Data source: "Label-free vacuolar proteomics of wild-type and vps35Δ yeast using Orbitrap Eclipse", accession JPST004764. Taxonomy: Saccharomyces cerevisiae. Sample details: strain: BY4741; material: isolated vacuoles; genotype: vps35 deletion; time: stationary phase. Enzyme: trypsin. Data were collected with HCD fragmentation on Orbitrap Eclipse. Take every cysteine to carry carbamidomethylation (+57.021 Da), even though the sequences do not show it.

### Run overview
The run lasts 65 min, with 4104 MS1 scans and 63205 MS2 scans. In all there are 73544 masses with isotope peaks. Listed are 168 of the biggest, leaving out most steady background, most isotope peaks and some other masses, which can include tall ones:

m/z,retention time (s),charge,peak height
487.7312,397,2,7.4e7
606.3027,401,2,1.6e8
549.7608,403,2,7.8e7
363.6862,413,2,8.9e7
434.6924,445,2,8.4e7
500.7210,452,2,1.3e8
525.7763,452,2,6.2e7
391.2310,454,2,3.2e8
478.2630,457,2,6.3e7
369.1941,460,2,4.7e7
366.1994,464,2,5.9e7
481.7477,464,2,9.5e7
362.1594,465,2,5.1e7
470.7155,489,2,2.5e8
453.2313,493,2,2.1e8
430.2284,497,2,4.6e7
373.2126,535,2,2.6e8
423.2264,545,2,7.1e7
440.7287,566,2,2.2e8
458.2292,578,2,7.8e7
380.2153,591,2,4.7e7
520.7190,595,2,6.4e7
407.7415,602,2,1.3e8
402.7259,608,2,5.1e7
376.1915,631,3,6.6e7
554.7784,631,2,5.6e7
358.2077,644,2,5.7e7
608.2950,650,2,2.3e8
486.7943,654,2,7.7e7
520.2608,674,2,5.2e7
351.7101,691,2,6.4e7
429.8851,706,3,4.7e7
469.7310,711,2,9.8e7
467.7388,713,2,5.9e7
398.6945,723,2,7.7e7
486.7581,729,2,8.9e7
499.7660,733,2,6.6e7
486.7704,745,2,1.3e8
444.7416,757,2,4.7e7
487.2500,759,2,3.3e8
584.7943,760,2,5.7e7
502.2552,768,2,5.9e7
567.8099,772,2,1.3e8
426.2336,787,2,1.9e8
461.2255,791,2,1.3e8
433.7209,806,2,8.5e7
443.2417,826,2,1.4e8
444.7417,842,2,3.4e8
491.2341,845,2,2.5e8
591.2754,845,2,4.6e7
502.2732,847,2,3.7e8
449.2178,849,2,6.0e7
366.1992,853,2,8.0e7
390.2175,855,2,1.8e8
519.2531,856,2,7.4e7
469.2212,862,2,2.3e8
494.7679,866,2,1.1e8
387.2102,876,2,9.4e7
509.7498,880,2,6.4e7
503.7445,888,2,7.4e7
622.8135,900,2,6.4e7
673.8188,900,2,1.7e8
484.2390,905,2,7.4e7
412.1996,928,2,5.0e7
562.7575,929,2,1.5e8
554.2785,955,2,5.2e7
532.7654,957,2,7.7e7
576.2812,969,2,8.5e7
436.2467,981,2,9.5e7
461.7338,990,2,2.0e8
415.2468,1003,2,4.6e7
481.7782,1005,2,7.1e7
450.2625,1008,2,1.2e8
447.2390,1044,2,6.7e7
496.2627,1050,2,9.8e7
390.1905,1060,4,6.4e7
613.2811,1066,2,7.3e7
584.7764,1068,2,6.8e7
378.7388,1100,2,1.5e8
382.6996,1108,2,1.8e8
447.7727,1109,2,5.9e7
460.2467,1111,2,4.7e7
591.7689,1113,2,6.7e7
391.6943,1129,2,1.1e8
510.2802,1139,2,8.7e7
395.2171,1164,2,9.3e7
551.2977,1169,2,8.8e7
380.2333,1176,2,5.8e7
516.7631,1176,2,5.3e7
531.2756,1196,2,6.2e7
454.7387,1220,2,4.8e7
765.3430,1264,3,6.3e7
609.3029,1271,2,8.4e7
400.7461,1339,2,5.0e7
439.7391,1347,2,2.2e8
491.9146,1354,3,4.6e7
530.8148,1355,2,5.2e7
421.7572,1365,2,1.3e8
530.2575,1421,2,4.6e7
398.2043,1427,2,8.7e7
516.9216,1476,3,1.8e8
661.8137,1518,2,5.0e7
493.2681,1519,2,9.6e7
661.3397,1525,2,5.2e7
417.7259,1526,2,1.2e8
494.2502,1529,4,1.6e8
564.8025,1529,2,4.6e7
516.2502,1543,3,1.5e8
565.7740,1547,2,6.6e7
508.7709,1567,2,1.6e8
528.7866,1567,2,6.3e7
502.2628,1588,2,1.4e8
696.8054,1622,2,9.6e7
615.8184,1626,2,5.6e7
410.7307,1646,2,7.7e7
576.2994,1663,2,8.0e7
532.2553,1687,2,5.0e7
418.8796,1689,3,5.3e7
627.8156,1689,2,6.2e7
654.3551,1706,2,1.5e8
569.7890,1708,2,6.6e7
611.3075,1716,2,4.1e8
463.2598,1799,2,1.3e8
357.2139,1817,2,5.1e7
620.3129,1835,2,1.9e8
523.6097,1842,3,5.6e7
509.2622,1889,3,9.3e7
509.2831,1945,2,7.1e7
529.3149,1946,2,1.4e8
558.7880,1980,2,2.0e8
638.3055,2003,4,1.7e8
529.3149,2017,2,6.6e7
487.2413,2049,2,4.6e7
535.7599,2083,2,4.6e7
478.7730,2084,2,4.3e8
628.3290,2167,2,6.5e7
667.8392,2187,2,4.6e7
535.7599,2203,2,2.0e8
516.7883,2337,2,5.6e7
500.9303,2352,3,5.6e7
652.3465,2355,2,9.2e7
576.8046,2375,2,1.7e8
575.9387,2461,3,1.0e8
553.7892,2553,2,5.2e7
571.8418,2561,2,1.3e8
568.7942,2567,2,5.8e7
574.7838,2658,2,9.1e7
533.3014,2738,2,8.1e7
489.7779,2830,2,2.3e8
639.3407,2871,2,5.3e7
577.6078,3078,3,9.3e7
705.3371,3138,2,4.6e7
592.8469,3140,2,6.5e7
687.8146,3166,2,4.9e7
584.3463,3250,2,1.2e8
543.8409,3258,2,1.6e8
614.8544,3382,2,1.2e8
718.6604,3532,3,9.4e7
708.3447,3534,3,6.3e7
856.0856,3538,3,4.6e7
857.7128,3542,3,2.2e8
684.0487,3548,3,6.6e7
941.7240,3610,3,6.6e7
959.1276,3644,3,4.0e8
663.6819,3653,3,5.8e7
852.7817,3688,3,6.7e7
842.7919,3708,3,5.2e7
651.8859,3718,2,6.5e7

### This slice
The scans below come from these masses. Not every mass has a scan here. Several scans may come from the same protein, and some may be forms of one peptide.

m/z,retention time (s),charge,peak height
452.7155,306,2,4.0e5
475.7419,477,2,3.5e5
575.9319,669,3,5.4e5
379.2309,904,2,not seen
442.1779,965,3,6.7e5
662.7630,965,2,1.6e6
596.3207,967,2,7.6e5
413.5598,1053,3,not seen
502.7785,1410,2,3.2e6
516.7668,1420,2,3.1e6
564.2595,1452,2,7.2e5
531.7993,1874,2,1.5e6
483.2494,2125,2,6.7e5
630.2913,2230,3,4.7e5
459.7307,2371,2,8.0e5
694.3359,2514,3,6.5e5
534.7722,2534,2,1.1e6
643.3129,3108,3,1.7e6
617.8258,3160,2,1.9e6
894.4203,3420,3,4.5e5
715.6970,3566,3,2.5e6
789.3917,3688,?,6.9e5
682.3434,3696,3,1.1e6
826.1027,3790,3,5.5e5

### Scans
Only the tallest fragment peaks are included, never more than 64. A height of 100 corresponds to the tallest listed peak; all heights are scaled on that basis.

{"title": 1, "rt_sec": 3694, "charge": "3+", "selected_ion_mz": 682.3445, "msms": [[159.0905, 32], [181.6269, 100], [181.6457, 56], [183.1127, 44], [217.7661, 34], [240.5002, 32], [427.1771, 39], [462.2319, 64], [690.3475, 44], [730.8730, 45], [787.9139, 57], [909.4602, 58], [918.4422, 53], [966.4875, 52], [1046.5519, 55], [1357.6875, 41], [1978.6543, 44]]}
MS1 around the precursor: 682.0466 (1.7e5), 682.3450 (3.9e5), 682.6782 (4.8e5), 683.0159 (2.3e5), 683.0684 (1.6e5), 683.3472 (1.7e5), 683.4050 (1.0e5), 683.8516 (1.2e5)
Marked peaks: {"462.2319": "y(3)", "690.3475": "y(5)", "918.4422": "y(7)", "1046.5519": "y(8)", "730.8730": "y(11)^2", "909.4602": "y(14)^2", "966.4875": "y(15)^2", "159.0905": "imm. W"}
Best hit: LNDEILDWKDIIDWEK (90%)
From: Putative uncharacterized protein YLR173W (YLR173W, Q06247)

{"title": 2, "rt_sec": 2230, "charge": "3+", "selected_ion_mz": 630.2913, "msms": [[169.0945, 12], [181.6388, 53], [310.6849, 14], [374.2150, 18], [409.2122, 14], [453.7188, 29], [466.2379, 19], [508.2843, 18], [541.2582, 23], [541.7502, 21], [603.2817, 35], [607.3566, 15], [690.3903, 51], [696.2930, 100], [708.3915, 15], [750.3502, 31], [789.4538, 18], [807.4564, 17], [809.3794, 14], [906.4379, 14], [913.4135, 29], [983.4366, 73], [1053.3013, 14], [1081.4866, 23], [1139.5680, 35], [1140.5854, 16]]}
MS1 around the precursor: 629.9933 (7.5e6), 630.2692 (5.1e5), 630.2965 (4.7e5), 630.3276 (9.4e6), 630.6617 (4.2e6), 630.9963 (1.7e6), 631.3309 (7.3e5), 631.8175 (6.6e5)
Marked peaks: {"466.2379": "y(3)", "696.2930": "y(5)", "809.3794": "y(6)", "906.4379": "y(7)", "453.7188": "y(7)^2", "983.4366": "b(9)"}
Best hit: SDTVHLTDNPLDDYQR (85%) or something else (15%)
From: Transcriptional repressor XBP1 (XBP1, P40489)

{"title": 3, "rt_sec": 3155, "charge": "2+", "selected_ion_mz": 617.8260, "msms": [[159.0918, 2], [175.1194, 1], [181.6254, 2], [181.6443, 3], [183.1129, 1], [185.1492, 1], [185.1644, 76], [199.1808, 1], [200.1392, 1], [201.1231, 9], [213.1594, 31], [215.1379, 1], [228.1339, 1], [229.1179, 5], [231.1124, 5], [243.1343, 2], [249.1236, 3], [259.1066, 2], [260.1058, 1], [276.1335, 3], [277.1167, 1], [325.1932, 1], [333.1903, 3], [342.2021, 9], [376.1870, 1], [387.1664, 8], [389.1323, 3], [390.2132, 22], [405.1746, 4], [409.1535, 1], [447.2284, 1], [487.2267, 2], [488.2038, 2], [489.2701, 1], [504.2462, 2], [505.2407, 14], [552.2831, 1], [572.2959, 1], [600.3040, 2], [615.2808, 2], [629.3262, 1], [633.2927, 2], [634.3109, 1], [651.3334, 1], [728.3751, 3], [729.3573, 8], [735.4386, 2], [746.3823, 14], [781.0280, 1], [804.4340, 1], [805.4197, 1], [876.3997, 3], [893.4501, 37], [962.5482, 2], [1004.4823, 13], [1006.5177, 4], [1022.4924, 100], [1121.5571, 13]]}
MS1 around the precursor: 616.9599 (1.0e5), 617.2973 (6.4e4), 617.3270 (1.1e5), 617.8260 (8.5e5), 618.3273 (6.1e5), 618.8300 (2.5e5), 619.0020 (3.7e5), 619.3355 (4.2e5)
Marked peaks: {"333.1903": "y(2)", "390.2132": "y(3)", "505.2407": "y(4)", "746.3823": "y(6)", "893.4501": "y(7)", "447.2284": "y(7)^2", "1022.4924": "y(8)", "1121.5571": "y(9)", "213.1594": "b(2)", "342.2021": "b(3)", "489.2701": "b(4)", "487.2267": "y(4)-18", "728.3751": "y(6)-18", "729.3573": "y(6)-17", "1004.4823": "y(8)-18", "552.2831": "y(9)-18^2", "600.3040": "b(5)-17", "185.1644": "a(2)", "201.1231": "internal VE-28", "229.1179": "internal VE", "249.1236": "internal EF-28", "259.1066": "internal EF-18", "276.1335": "internal FQ", "277.1167": "internal EF", "376.1870": "internal VEF", "387.1664": "internal EFQ-18", "405.1746": "internal EFQ", "504.2462": "internal VEFQ", "159.0918": "imm. W"}
Best hit: LVEFQLDGWK (99%)
From: Putative uncharacterized protein YLR173W (YLR173W, Q06247)

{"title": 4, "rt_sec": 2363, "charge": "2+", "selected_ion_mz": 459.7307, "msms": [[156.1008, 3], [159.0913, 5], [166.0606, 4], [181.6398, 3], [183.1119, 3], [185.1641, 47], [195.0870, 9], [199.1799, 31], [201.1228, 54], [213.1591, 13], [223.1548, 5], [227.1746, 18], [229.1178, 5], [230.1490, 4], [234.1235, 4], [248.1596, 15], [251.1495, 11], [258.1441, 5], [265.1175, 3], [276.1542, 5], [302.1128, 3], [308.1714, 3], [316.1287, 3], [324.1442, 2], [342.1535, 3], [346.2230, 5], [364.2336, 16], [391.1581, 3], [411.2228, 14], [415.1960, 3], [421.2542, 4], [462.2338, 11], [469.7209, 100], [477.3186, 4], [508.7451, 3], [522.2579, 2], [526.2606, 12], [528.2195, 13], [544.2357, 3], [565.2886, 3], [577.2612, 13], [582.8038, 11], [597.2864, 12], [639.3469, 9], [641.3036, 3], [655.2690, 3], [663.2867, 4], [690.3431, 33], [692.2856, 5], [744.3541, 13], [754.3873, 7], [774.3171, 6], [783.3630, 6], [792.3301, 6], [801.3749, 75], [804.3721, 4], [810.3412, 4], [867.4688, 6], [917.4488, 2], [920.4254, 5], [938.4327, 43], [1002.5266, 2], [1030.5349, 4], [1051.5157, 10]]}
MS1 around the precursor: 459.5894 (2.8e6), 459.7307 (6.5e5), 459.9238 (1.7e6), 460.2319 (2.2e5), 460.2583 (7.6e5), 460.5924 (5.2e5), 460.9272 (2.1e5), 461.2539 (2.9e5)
Marked peaks: {"276.1542": "y(2)", "462.2338": "y(3)", "577.2612": "y(4)", "690.3431": "y(5)", "229.1178": "b(2)", "258.1441": "y(2)-18", "201.1228": "a(2)", "159.0913": "imm. W"}
Best hit: DIIDWEK (60%) or something else (40%)
From: Putative uncharacterized protein YLR173W (YLR173W, Q06247), if the peptide is right

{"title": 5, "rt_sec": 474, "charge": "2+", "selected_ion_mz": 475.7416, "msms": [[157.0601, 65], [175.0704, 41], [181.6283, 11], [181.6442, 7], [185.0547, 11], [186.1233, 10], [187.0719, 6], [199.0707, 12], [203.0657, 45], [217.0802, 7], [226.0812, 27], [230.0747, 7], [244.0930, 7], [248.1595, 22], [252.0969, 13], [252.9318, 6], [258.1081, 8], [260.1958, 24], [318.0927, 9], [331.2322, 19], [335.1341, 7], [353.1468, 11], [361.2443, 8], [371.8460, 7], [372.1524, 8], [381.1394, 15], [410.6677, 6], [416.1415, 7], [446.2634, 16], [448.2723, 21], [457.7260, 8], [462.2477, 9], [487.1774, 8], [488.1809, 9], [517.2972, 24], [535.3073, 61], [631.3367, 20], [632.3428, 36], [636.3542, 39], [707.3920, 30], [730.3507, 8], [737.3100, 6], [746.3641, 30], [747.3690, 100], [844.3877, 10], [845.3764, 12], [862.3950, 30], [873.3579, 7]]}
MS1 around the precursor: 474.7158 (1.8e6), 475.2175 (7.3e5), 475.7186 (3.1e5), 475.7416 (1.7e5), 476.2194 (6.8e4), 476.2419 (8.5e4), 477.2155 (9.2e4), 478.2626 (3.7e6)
Marked peaks: {"248.1595": "y(2)", "361.2443": "y(3)", "448.2723": "y(4)", "535.3073": "y(5)", "636.3542": "y(6)", "707.3920": "y(7)", "244.0930": "b(2)", "517.2972": "y(5)-18", "226.0812": "b(2)-18"}
Best hit: ENATSSLTK (99%)
From: Transcriptional repressor XBP1 (XBP1, P40489)
Likely interfering peptide: SDDNADALK [z=2] - b(2) 203.0657, y(2) 260.1958, b(3) 318.0927, y(3) 331.2322, y(4) 446.2634, y(6) 631.3367, y(7) 746.3641

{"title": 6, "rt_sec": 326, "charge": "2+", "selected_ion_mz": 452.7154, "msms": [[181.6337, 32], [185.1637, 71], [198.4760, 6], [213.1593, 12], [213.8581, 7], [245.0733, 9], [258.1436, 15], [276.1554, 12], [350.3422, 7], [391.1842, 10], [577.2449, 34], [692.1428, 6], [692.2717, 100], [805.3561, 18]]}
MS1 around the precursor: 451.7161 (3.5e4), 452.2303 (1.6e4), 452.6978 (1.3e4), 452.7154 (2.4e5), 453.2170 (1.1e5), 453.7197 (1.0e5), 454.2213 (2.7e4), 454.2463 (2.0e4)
Marked peaks: {"276.1554": "y(2)", "391.1842": "y(3)", "577.2449": "y(5)", "692.2717": "y(6)", "805.3561": "y(7)", "213.1593": "b(2)", "258.1436": "y(2)-18", "185.1637": "a(2)"}
Best hit: VIDGEDEK (99%)
From: Serine--tRNA ligase, cytoplasmic (SES1, P07284)

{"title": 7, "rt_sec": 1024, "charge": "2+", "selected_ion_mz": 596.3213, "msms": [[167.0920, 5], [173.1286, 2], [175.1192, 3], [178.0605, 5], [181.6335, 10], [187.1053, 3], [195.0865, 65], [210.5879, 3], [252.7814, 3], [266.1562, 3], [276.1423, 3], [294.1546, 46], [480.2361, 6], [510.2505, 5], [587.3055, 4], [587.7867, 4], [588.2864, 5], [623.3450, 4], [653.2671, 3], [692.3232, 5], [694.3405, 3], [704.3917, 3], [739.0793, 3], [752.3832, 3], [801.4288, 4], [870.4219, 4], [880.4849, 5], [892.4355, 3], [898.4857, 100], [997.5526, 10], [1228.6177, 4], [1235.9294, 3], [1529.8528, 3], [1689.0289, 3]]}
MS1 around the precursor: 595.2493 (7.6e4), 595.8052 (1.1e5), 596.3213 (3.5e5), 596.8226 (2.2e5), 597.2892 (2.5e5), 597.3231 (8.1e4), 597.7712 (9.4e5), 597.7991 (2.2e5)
Marked peaks: {"801.4288": "y(7)", "898.4857": "y(8)", "997.5526": "y(9)", "195.0865": "b(2)", "294.1546": "b(3)", "276.1423": "b(3)-18", "167.0920": "a(2)", "266.1562": "a(3)", "510.2505": "internal PPTDV"}
Best hit: GHVPPTDVIEK (90%)
From: Putative uncharacterized protein YLR173W (YLR173W, Q06247)

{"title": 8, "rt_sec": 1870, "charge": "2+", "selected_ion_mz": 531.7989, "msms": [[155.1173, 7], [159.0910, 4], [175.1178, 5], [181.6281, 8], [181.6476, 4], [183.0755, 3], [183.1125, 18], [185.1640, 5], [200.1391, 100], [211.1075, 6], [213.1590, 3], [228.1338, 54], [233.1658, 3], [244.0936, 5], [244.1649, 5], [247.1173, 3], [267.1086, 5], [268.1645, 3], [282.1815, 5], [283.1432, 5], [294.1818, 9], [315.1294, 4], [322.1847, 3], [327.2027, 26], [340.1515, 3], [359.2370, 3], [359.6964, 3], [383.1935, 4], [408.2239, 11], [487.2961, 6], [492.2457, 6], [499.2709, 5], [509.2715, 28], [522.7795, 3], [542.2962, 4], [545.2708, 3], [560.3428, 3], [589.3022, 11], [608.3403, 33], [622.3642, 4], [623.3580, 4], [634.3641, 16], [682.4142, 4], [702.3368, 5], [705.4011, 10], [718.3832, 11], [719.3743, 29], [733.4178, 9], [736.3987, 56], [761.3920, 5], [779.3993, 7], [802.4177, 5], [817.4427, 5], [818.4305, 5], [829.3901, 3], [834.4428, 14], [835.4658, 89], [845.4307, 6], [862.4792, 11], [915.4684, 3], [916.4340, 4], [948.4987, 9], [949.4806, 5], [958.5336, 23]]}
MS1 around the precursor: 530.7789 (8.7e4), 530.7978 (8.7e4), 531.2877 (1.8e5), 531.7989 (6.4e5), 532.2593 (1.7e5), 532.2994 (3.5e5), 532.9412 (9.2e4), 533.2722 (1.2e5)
Marked peaks: {"294.1818": "y(2)", "408.2239": "y(3)", "509.2715": "y(4)", "608.3403": "y(5)", "736.3987": "y(6)", "835.4658": "y(7)", "228.1338": "b(2)", "327.2027": "b(3)", "492.2457": "y(4)-17", "718.3832": "y(6)-18", "719.3743": "y(6)-17", "359.6964": "y(6)-18^2", "211.1075": "b(2)-17", "200.1391": "a(2)", "185.1640": "internal LV-28", "213.1590": "internal LV"}
Best hit: NLVQVTNFK (99%)
From: Putative uncharacterized protein YLR173W (YLR173W, Q06247)

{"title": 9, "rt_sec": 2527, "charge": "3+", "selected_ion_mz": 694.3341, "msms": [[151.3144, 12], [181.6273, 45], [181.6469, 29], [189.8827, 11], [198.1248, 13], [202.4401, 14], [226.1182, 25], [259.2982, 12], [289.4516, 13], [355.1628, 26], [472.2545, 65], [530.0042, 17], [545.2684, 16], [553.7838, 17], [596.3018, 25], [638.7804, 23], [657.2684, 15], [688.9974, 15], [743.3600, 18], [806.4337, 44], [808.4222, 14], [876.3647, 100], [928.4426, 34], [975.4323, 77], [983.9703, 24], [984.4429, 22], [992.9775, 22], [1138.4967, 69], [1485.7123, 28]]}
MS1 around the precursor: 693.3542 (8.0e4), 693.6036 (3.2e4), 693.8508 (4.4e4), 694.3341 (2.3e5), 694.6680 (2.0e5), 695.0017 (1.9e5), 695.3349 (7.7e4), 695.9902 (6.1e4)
Marked peaks: {"876.3647": "y(7)", "975.4323": "y(8)", "1138.4967": "y(9)", "928.4426": "y(15)^2", "226.1182": "b(2)", "355.1628": "b(3)", "596.3018": "b(5)", "806.4337": "b(7)", "472.2545": "b(8)^2", "553.7838": "b(9)^2", "545.2684": "b(9)-17^2", "198.1248": "a(2)"}
Best hit: PQEQLPIHYVGYSSCFR (90%)
From: Serine--tRNA ligase, cytoplasmic (SES1, P07284)

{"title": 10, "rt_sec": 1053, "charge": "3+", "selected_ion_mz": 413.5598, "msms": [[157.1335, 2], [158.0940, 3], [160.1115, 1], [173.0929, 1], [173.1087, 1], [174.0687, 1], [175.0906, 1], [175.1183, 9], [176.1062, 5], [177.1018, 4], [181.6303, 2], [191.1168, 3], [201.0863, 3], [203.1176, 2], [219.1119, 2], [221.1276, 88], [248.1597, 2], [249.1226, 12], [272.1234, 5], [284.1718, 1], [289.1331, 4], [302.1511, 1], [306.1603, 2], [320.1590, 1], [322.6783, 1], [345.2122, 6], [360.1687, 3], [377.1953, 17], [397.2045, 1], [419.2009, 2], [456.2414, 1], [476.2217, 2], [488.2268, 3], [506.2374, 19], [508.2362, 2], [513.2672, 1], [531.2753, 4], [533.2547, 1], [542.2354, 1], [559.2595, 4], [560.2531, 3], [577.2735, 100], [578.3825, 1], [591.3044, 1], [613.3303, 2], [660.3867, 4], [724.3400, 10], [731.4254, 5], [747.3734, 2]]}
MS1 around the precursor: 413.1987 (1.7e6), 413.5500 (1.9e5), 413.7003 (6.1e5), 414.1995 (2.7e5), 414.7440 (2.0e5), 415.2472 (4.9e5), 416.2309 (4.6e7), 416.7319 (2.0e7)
Marked peaks: -
Best hit: not identified

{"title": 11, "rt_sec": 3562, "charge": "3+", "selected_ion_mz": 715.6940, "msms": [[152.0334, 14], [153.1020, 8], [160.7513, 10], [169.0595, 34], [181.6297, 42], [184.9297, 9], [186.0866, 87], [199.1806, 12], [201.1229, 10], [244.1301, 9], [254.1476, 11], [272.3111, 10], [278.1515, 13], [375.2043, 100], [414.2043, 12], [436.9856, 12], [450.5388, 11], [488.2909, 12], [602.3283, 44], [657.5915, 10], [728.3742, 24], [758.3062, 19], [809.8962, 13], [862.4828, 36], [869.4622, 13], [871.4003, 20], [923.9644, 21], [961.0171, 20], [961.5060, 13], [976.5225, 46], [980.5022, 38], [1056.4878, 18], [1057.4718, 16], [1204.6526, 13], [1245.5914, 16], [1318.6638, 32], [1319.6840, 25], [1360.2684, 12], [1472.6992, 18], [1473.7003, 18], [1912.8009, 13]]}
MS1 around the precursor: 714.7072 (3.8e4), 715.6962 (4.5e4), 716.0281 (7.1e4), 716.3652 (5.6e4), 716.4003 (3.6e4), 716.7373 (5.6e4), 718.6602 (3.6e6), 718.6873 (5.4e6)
Marked peaks: {"278.1515": "y(2)", "375.2043": "y(3)", "488.2909": "y(4)", "602.3283": "y(5)", "862.4828": "y(7)", "976.5225": "y(8)", "1204.6526": "y(10)", "1318.6638": "y(11)", "728.3742": "y(12)^2", "809.8962": "y(13)^2", "923.9644": "y(15)^2", "980.5022": "y(16)^2", "186.0866": "b(2)", "414.2043": "b(4)", "1056.4878": "b(9)", "169.0595": "b(2)-17"}
Best hit: GQIDLYHNDINFLNLPMK (99%)
From: Putative uncharacterized protein YLR173W (YLR173W, Q06247)

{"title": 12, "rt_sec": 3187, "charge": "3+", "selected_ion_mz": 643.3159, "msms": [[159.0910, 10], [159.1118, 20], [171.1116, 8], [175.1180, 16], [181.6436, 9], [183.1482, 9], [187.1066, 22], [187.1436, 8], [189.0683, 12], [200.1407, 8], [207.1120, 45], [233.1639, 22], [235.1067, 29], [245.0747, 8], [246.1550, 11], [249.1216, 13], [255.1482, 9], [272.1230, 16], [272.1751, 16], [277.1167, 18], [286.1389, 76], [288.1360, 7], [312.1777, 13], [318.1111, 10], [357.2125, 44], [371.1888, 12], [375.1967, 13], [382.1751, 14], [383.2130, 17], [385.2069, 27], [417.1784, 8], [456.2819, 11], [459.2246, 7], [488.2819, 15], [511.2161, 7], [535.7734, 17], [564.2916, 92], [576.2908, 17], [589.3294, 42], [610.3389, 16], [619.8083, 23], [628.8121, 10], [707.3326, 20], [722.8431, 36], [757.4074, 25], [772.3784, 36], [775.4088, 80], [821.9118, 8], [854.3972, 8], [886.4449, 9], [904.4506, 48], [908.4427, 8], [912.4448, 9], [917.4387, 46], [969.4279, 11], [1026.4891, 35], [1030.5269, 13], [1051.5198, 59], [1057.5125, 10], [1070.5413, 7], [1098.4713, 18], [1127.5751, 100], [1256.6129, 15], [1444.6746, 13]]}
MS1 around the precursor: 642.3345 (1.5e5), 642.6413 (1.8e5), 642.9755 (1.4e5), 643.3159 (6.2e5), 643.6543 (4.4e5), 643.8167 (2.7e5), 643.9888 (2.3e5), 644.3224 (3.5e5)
Marked peaks: {"175.1180": "y(1)", "312.1777": "y(2)", "383.2130": "y(3)", "610.3389": "y(5)", "757.4074": "y(6)", "917.4387": "y(7)", "459.2246": "y(7)^2", "1030.5269": "y(8)", "1127.5751": "y(9)", "564.2916": "y(9)^2", "1256.6129": "y(10)", "628.8121": "y(10)^2", "1444.6746": "y(12)", "722.8431": "y(12)^2", "772.3784": "y(13)^2", "821.9118": "y(14)^2", "171.1116": "b(2)", "286.1389": "b(3)", "385.2069": "b(4)", "619.8083": "y(10)-18^2", "357.2125": "a(4)", "189.0683": "internal GM", "272.1230": "internal GDV", "288.1360": "internal VGM", "318.1111": "internal GME", "371.1888": "internal GDVV", "417.1784": "internal VGME"}
Best hit: LGDVVGMEPICFNLAHR (90%)
From: Putative uncharacterized protein YLR173W (YLR173W, Q06247)

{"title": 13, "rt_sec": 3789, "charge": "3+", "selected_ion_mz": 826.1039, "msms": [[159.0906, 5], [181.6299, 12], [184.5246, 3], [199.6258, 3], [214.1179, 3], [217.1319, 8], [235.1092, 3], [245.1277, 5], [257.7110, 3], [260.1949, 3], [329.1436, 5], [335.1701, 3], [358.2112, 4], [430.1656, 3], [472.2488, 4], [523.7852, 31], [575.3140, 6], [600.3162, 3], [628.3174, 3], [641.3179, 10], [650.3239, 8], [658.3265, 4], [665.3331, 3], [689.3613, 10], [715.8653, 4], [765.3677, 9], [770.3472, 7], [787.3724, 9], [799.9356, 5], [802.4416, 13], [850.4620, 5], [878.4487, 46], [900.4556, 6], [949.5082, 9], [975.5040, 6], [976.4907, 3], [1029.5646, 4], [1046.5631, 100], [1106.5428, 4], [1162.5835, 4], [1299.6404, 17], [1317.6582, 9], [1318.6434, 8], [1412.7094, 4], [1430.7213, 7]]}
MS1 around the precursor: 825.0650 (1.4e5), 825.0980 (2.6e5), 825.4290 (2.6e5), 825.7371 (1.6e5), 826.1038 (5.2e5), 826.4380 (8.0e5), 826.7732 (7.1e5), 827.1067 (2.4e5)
Marked peaks: {"260.1949": "y(2)", "575.3140": "y(4)", "689.3613": "y(5)", "802.4416": "y(6)", "949.5082": "y(7)", "1046.5631": "y(8)", "523.7852": "y(8)^2", "799.9356": "y(14)^2", "214.1179": "b(3)", "329.1436": "b(4)", "628.3174": "b(6)", "765.3677": "b(7)", "878.4487": "b(8)", "975.5040": "b(9)", "1317.6582": "b(13)", "1430.7213": "b(14)", "715.8653": "b(14)^2", "1299.6404": "b(13)-18", "650.3239": "b(13)-18^2", "1412.7094": "b(14)-18", "600.3162": "a(6)", "217.1319": "internal PF-28", "245.1277": "internal PF", "358.2112": "internal IPF", "787.3724": "internal PFINWE", "159.0906": "imm. W"}
Best hit: GGVDWLHLPPGTSIPFINWEIK (99%)
From: Putative uncharacterized protein YLR173W (YLR173W, Q06247)

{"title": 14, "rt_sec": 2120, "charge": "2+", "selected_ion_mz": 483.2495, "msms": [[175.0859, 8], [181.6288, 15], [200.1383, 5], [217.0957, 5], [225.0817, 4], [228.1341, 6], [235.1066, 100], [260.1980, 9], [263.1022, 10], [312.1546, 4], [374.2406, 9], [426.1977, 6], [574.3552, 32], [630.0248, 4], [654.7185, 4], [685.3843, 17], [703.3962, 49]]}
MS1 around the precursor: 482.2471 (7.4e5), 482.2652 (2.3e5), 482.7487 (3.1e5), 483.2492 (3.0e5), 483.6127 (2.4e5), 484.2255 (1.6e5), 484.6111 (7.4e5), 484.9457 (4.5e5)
Marked peaks: {"260.1980": "y(2)", "374.2406": "y(3)", "574.3552": "y(5)", "703.3962": "y(6)", "263.1022": "b(2)", "685.3843": "y(6)-18", "235.1066": "a(2)", "200.1383": "internal LN-28", "228.1341": "internal LN"}
Best hit: DFESLNIK (99%)
From: Putative uncharacterized protein YLR173W (YLR173W, Q06247)

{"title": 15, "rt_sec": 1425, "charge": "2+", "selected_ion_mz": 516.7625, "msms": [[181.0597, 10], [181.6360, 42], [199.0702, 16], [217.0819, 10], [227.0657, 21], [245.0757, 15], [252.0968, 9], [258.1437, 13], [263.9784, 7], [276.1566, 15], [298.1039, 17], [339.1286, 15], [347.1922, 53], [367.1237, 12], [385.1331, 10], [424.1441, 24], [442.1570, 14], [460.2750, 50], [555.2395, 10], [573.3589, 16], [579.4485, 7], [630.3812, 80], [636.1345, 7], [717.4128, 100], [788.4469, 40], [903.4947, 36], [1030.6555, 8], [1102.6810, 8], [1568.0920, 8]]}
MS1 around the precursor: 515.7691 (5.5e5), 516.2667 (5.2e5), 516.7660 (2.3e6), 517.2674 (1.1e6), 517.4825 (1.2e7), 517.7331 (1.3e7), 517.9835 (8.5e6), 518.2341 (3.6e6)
Marked peaks: {"276.1566": "y(2)", "347.1922": "y(3)", "460.2750": "y(4)", "573.3589": "y(5)", "630.3812": "y(6)", "717.4128": "y(7)", "788.4469": "y(8)", "245.0757": "b(2)", "258.1437": "y(2)-18", "227.0657": "b(2)-18", "298.1039": "b(3)-18", "385.1331": "b(4)-18", "442.1570": "b(5)-18", "555.2395": "b(6)-18", "217.0819": "a(2)"}
Best hit: EDASGLLAEK (99%)
From: Serine--tRNA ligase, cytoplasmic (SES1, P07284)

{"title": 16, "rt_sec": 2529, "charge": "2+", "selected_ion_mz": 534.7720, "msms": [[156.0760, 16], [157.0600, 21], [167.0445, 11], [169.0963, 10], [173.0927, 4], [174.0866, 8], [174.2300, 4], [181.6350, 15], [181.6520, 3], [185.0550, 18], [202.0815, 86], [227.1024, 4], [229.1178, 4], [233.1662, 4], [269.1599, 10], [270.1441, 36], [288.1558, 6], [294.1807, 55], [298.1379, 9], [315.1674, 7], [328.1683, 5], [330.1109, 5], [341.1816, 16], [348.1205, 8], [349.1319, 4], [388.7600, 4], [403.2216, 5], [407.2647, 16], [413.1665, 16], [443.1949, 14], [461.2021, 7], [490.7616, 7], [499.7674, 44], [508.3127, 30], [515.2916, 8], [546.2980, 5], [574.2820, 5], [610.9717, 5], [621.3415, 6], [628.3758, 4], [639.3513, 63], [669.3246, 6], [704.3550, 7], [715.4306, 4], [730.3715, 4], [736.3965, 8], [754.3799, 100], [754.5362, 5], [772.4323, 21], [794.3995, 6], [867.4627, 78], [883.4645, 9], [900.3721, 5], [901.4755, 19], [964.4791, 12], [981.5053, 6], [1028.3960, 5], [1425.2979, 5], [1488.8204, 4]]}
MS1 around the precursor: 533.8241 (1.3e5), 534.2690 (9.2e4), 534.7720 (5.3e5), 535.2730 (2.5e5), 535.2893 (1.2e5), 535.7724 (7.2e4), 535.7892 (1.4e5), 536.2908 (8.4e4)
Marked peaks: {"294.1807": "y(2)", "407.2647": "y(3)", "508.3127": "y(4)", "639.3513": "y(5)", "754.3799": "y(6)", "867.4627": "y(7)", "981.5053": "y(8)", "202.0815": "b(2)", "315.1674": "b(3)", "621.3415": "y(5)-18", "964.4791": "y(8)-17", "185.0550": "b(2)-17", "298.1379": "b(3)-17", "413.1665": "b(4)-17", "174.0866": "a(2)", "229.1178": "internal LD", "330.1109": "internal DMT-18", "348.1205": "internal DMT", "461.2021": "internal LDMT"}
Best hit: SNLDMTIFK (99%)
From: Putative uncharacterized protein YLR173W (YLR173W, Q06247)

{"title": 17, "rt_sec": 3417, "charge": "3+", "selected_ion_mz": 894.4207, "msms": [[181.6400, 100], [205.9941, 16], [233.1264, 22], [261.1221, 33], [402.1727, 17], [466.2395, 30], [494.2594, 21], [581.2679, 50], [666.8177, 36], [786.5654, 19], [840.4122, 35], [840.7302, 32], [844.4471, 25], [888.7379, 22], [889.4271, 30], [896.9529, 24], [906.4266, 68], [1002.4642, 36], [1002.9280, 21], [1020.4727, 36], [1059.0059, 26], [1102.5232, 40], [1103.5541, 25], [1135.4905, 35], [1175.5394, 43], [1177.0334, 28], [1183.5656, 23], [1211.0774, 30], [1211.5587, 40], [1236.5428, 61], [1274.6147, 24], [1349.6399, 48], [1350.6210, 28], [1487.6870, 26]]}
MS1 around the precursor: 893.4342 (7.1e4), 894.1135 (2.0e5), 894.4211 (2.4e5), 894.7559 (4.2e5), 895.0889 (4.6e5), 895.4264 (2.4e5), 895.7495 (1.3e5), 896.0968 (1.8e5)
Marked peaks: {"466.2395": "y(3)", "581.2679": "y(4)", "906.4266": "y(7)", "1020.4727": "y(8)", "1135.4905": "y(9)", "1236.5428": "y(10)", "1349.6399": "y(11)", "1175.5394": "y(20)^2", "1211.0774": "y(21)^2", "261.1221": "b(2)", "666.8177": "b(12)^2", "1002.4642": "y(8)-18", "233.1264": "a(2)", "888.7379": "p-17^3"}
Best hit: YPAFSINSDTVHLTDNPLDDYQR (90%)
From: Transcriptional repressor XBP1 (XBP1, P40489)

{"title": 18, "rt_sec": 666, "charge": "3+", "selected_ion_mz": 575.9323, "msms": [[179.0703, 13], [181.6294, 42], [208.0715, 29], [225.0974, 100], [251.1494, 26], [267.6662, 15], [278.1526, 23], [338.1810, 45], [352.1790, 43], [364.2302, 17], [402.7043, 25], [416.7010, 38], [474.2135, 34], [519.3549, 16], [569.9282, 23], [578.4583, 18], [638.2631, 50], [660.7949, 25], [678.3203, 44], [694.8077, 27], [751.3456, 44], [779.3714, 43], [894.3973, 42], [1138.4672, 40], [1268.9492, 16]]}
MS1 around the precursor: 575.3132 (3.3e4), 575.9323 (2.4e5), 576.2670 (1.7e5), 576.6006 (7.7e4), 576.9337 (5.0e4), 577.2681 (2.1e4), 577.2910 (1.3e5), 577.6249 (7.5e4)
Marked peaks: {"278.1526": "y(2)", "678.3203": "y(6)", "779.3714": "y(7)", "894.3973": "y(8)", "1138.4672": "y(10)", "638.2631": "y(11)^2", "694.8077": "y(12)^2", "751.3456": "y(13)^2", "225.0974": "b(2)", "338.1810": "b(3)", "352.1790": "b(6)^2", "416.7010": "b(7)^2", "474.2135": "b(8)^2", "660.7949": "b(12)^2", "569.9282": "p-18^3", "251.1494": "internal HI"}
Best hit: SHILHDEDTGNTQMK (99%)
From: Putative uncharacterized protein YLR173W (YLR173W, Q06247)

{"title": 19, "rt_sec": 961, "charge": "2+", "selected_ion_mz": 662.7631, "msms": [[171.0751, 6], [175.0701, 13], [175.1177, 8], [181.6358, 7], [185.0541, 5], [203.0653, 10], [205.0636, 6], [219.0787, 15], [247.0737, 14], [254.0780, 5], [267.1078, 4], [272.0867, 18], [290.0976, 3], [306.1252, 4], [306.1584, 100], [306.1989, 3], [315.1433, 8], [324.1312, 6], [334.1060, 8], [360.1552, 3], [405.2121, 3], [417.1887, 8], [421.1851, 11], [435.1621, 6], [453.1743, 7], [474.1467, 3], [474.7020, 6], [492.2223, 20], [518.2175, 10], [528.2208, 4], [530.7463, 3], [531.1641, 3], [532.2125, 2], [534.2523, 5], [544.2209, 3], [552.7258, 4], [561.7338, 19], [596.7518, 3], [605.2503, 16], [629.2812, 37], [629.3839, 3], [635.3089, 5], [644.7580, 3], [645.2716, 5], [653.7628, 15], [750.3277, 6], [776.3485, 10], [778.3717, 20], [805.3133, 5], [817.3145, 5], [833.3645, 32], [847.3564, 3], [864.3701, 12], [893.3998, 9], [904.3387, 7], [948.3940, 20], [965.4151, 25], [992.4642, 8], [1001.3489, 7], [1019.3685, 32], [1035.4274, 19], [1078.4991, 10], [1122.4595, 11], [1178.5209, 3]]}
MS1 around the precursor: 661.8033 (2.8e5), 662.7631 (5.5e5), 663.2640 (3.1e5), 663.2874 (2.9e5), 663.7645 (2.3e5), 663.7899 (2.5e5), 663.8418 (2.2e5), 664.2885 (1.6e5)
Marked peaks: {"175.1177": "y(1)", "306.1584": "y(2)", "421.1851": "y(3)", "492.2223": "y(4)", "629.2812": "y(5)", "776.3485": "y(6)", "833.3645": "y(7)", "417.1887": "y(7)^2", "948.3940": "y(8)", "474.7020": "y(8)^2", "1035.4274": "y(9)", "518.2175": "y(9)^2", "1122.4595": "y(10)", "561.7338": "y(10)^2", "605.2503": "y(11)^2", "203.0653": "b(2)", "290.0976": "b(3)", "904.3387": "b(9)", "1019.3685": "b(10)", "552.7258": "y(10)-18^2", "185.0541": "b(2)-18", "272.0867": "b(3)-18", "474.1467": "b(5)-18", "531.1641": "b(6)-18", "1001.3489": "b(10)-18", "175.0701": "a(2)", "653.7628": "p-18^2", "219.0787": "internal DM-28", "247.0737": "internal DM", "324.1312": "internal HAD"}
Best hit: DSSSDGFHADMR (99%)
From: Putative uncharacterized protein YLR173W (YLR173W, Q06247)

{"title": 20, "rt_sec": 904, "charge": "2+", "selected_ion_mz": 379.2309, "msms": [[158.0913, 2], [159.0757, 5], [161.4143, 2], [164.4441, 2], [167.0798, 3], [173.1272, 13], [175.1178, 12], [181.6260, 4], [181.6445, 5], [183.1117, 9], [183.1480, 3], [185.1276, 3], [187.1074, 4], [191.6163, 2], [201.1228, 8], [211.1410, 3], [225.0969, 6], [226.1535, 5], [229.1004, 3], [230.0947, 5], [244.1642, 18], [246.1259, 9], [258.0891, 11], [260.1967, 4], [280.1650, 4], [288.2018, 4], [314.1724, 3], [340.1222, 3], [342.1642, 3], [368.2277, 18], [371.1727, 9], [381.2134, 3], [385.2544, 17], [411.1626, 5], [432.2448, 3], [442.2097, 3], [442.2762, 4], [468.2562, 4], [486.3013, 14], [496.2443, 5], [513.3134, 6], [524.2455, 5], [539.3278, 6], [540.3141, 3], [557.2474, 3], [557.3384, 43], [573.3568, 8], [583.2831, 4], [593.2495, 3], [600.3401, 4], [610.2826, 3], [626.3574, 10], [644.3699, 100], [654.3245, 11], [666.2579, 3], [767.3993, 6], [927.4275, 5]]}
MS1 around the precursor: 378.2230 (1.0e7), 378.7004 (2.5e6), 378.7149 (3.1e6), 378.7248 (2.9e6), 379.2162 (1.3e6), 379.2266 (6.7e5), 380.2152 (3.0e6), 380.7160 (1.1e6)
Marked peaks: {"175.1178": "y(1)", "288.2018": "y(2)", "385.2544": "y(3)", "486.3013": "y(4)", "557.3384": "y(5)", "644.3699": "y(6)", "201.1228": "b(2)", "158.0913": "y(1)-17", "368.2277": "y(3)-17", "539.3278": "y(5)-18", "540.3141": "y(5)-17", "626.3574": "y(6)-18", "314.1724": "y(6)-17^2", "183.1117": "b(2)-18", "173.1272": "a(2)", "244.1642": "a(3)", "159.0757": "internal SA", "183.1480": "internal PL-28", "211.1410": "internal PL"}
Best hit: ISATPLR (99%)
From: Putative uncharacterized protein YLR173W (YLR173W, Q06247)

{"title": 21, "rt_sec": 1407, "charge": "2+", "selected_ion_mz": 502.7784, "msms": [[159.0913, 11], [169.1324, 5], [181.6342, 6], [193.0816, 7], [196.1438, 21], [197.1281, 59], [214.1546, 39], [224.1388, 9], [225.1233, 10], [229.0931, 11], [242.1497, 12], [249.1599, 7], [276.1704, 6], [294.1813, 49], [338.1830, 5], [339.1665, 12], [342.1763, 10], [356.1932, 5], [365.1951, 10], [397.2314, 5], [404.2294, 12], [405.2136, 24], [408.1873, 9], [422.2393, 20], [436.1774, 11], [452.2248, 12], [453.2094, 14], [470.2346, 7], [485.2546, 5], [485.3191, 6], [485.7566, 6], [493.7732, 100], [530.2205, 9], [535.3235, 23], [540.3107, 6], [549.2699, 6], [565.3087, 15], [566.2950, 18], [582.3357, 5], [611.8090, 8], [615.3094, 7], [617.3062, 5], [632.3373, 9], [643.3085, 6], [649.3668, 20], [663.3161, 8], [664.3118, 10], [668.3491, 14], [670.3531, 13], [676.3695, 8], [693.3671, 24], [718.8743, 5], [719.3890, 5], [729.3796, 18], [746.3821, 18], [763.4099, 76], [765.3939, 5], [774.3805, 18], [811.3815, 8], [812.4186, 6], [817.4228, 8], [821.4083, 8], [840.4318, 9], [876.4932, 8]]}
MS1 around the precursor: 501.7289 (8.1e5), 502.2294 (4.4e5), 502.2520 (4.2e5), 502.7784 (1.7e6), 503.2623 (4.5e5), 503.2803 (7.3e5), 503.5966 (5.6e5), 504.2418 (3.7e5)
Marked peaks: {"294.1813": "y(2)", "422.2393": "y(3)", "535.3235": "y(4)", "649.3668": "y(5)", "763.4099": "y(6)", "876.4932": "y(7)", "242.1497": "b(2)", "356.1932": "b(3)", "470.2346": "b(4)", "276.1704": "y(2)-18", "404.2294": "y(3)-18", "405.2136": "y(3)-17", "632.3373": "y(5)-17", "746.3821": "y(6)-17", "224.1388": "b(2)-18", "225.1233": "b(2)-17", "338.1830": "b(3)-18", "339.1665": "b(3)-17", "452.2248": "b(4)-18", "453.2094": "b(4)-17", "565.3087": "b(5)-18", "566.2950": "b(5)-17", "693.3671": "b(6)-18", "840.4318": "b(7)-18", "214.1546": "a(2)", "493.7732": "p-18^2", "229.0931": "internal NN", "342.1763": "internal INN"}
Best hit: QINNLQFK (99%)
From: Putative uncharacterized protein YLR173W (YLR173W, Q06247)

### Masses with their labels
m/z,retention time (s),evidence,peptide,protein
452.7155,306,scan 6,VIDGEDEK,SES1
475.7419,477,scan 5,ENATSSLTK,XBP1
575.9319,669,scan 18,SHILHDEDTGNTQMK,YLR173W
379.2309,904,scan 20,ISATPLR,YLR173W
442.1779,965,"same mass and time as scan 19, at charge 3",DSSSDGFHADMR,YLR173W
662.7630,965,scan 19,DSSSDGFHADMR,YLR173W
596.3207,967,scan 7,GHVPPTDVIEK,YLR173W
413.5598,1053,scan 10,unassigned,-
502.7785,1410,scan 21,QINNLQFK,YLR173W
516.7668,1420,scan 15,EDASGLLAEK,SES1
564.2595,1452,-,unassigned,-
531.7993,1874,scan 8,NLVQVTNFK,YLR173W
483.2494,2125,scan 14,DFESLNIK,YLR173W
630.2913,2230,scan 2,SDTVHLTDNPLDDYQR,XBP1
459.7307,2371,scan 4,DIIDWEK (uncertain),"YLR173W, if the peptide is right"
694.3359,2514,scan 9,PQEQLPIHYVGYSSCFR,SES1
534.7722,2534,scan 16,SNLDMTIFK,YLR173W
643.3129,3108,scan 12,LGDVVGMEPICFNLAHR,YLR173W
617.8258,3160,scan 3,LVEFQLDGWK,YLR173W
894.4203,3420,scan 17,YPAFSINSDTVHLTDNPLDDYQR,XBP1
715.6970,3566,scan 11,GQIDLYHNDINFLNLPMK,YLR173W
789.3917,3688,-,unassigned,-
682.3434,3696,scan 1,LNDEILDWKDIIDWEK,YLR173W
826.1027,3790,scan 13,GGVDWLHLPPGTSIPFINWEIK,YLR173W

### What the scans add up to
- Scans 1, 3, 7, 8, 11, 12, 13, 14, 16, 18, 19, 20 and 21: 13 peptides of Putative uncharacterized protein YLR173W (YLR173W, Q06247). These scans cover residues 77-106, 183-207, 228-244, 256-278, 296-307, 315-336, 506-523 and 530-544 of its 608 residues. Scan 4 may belong here too.
- Scans 2, 5 and 17: 3 peptides of Transcriptional repressor XBP1 (XBP1, P40489). These scans cover residues 3-25 and 161-169 of its 647 residues.
- Scans 6, 9 and 15: 3 peptides of Serine--tRNA ligase, cytoplasmic (SES1, P07284). These scans cover residues 71-80, 234-241 and 263-279 of its 462 residues.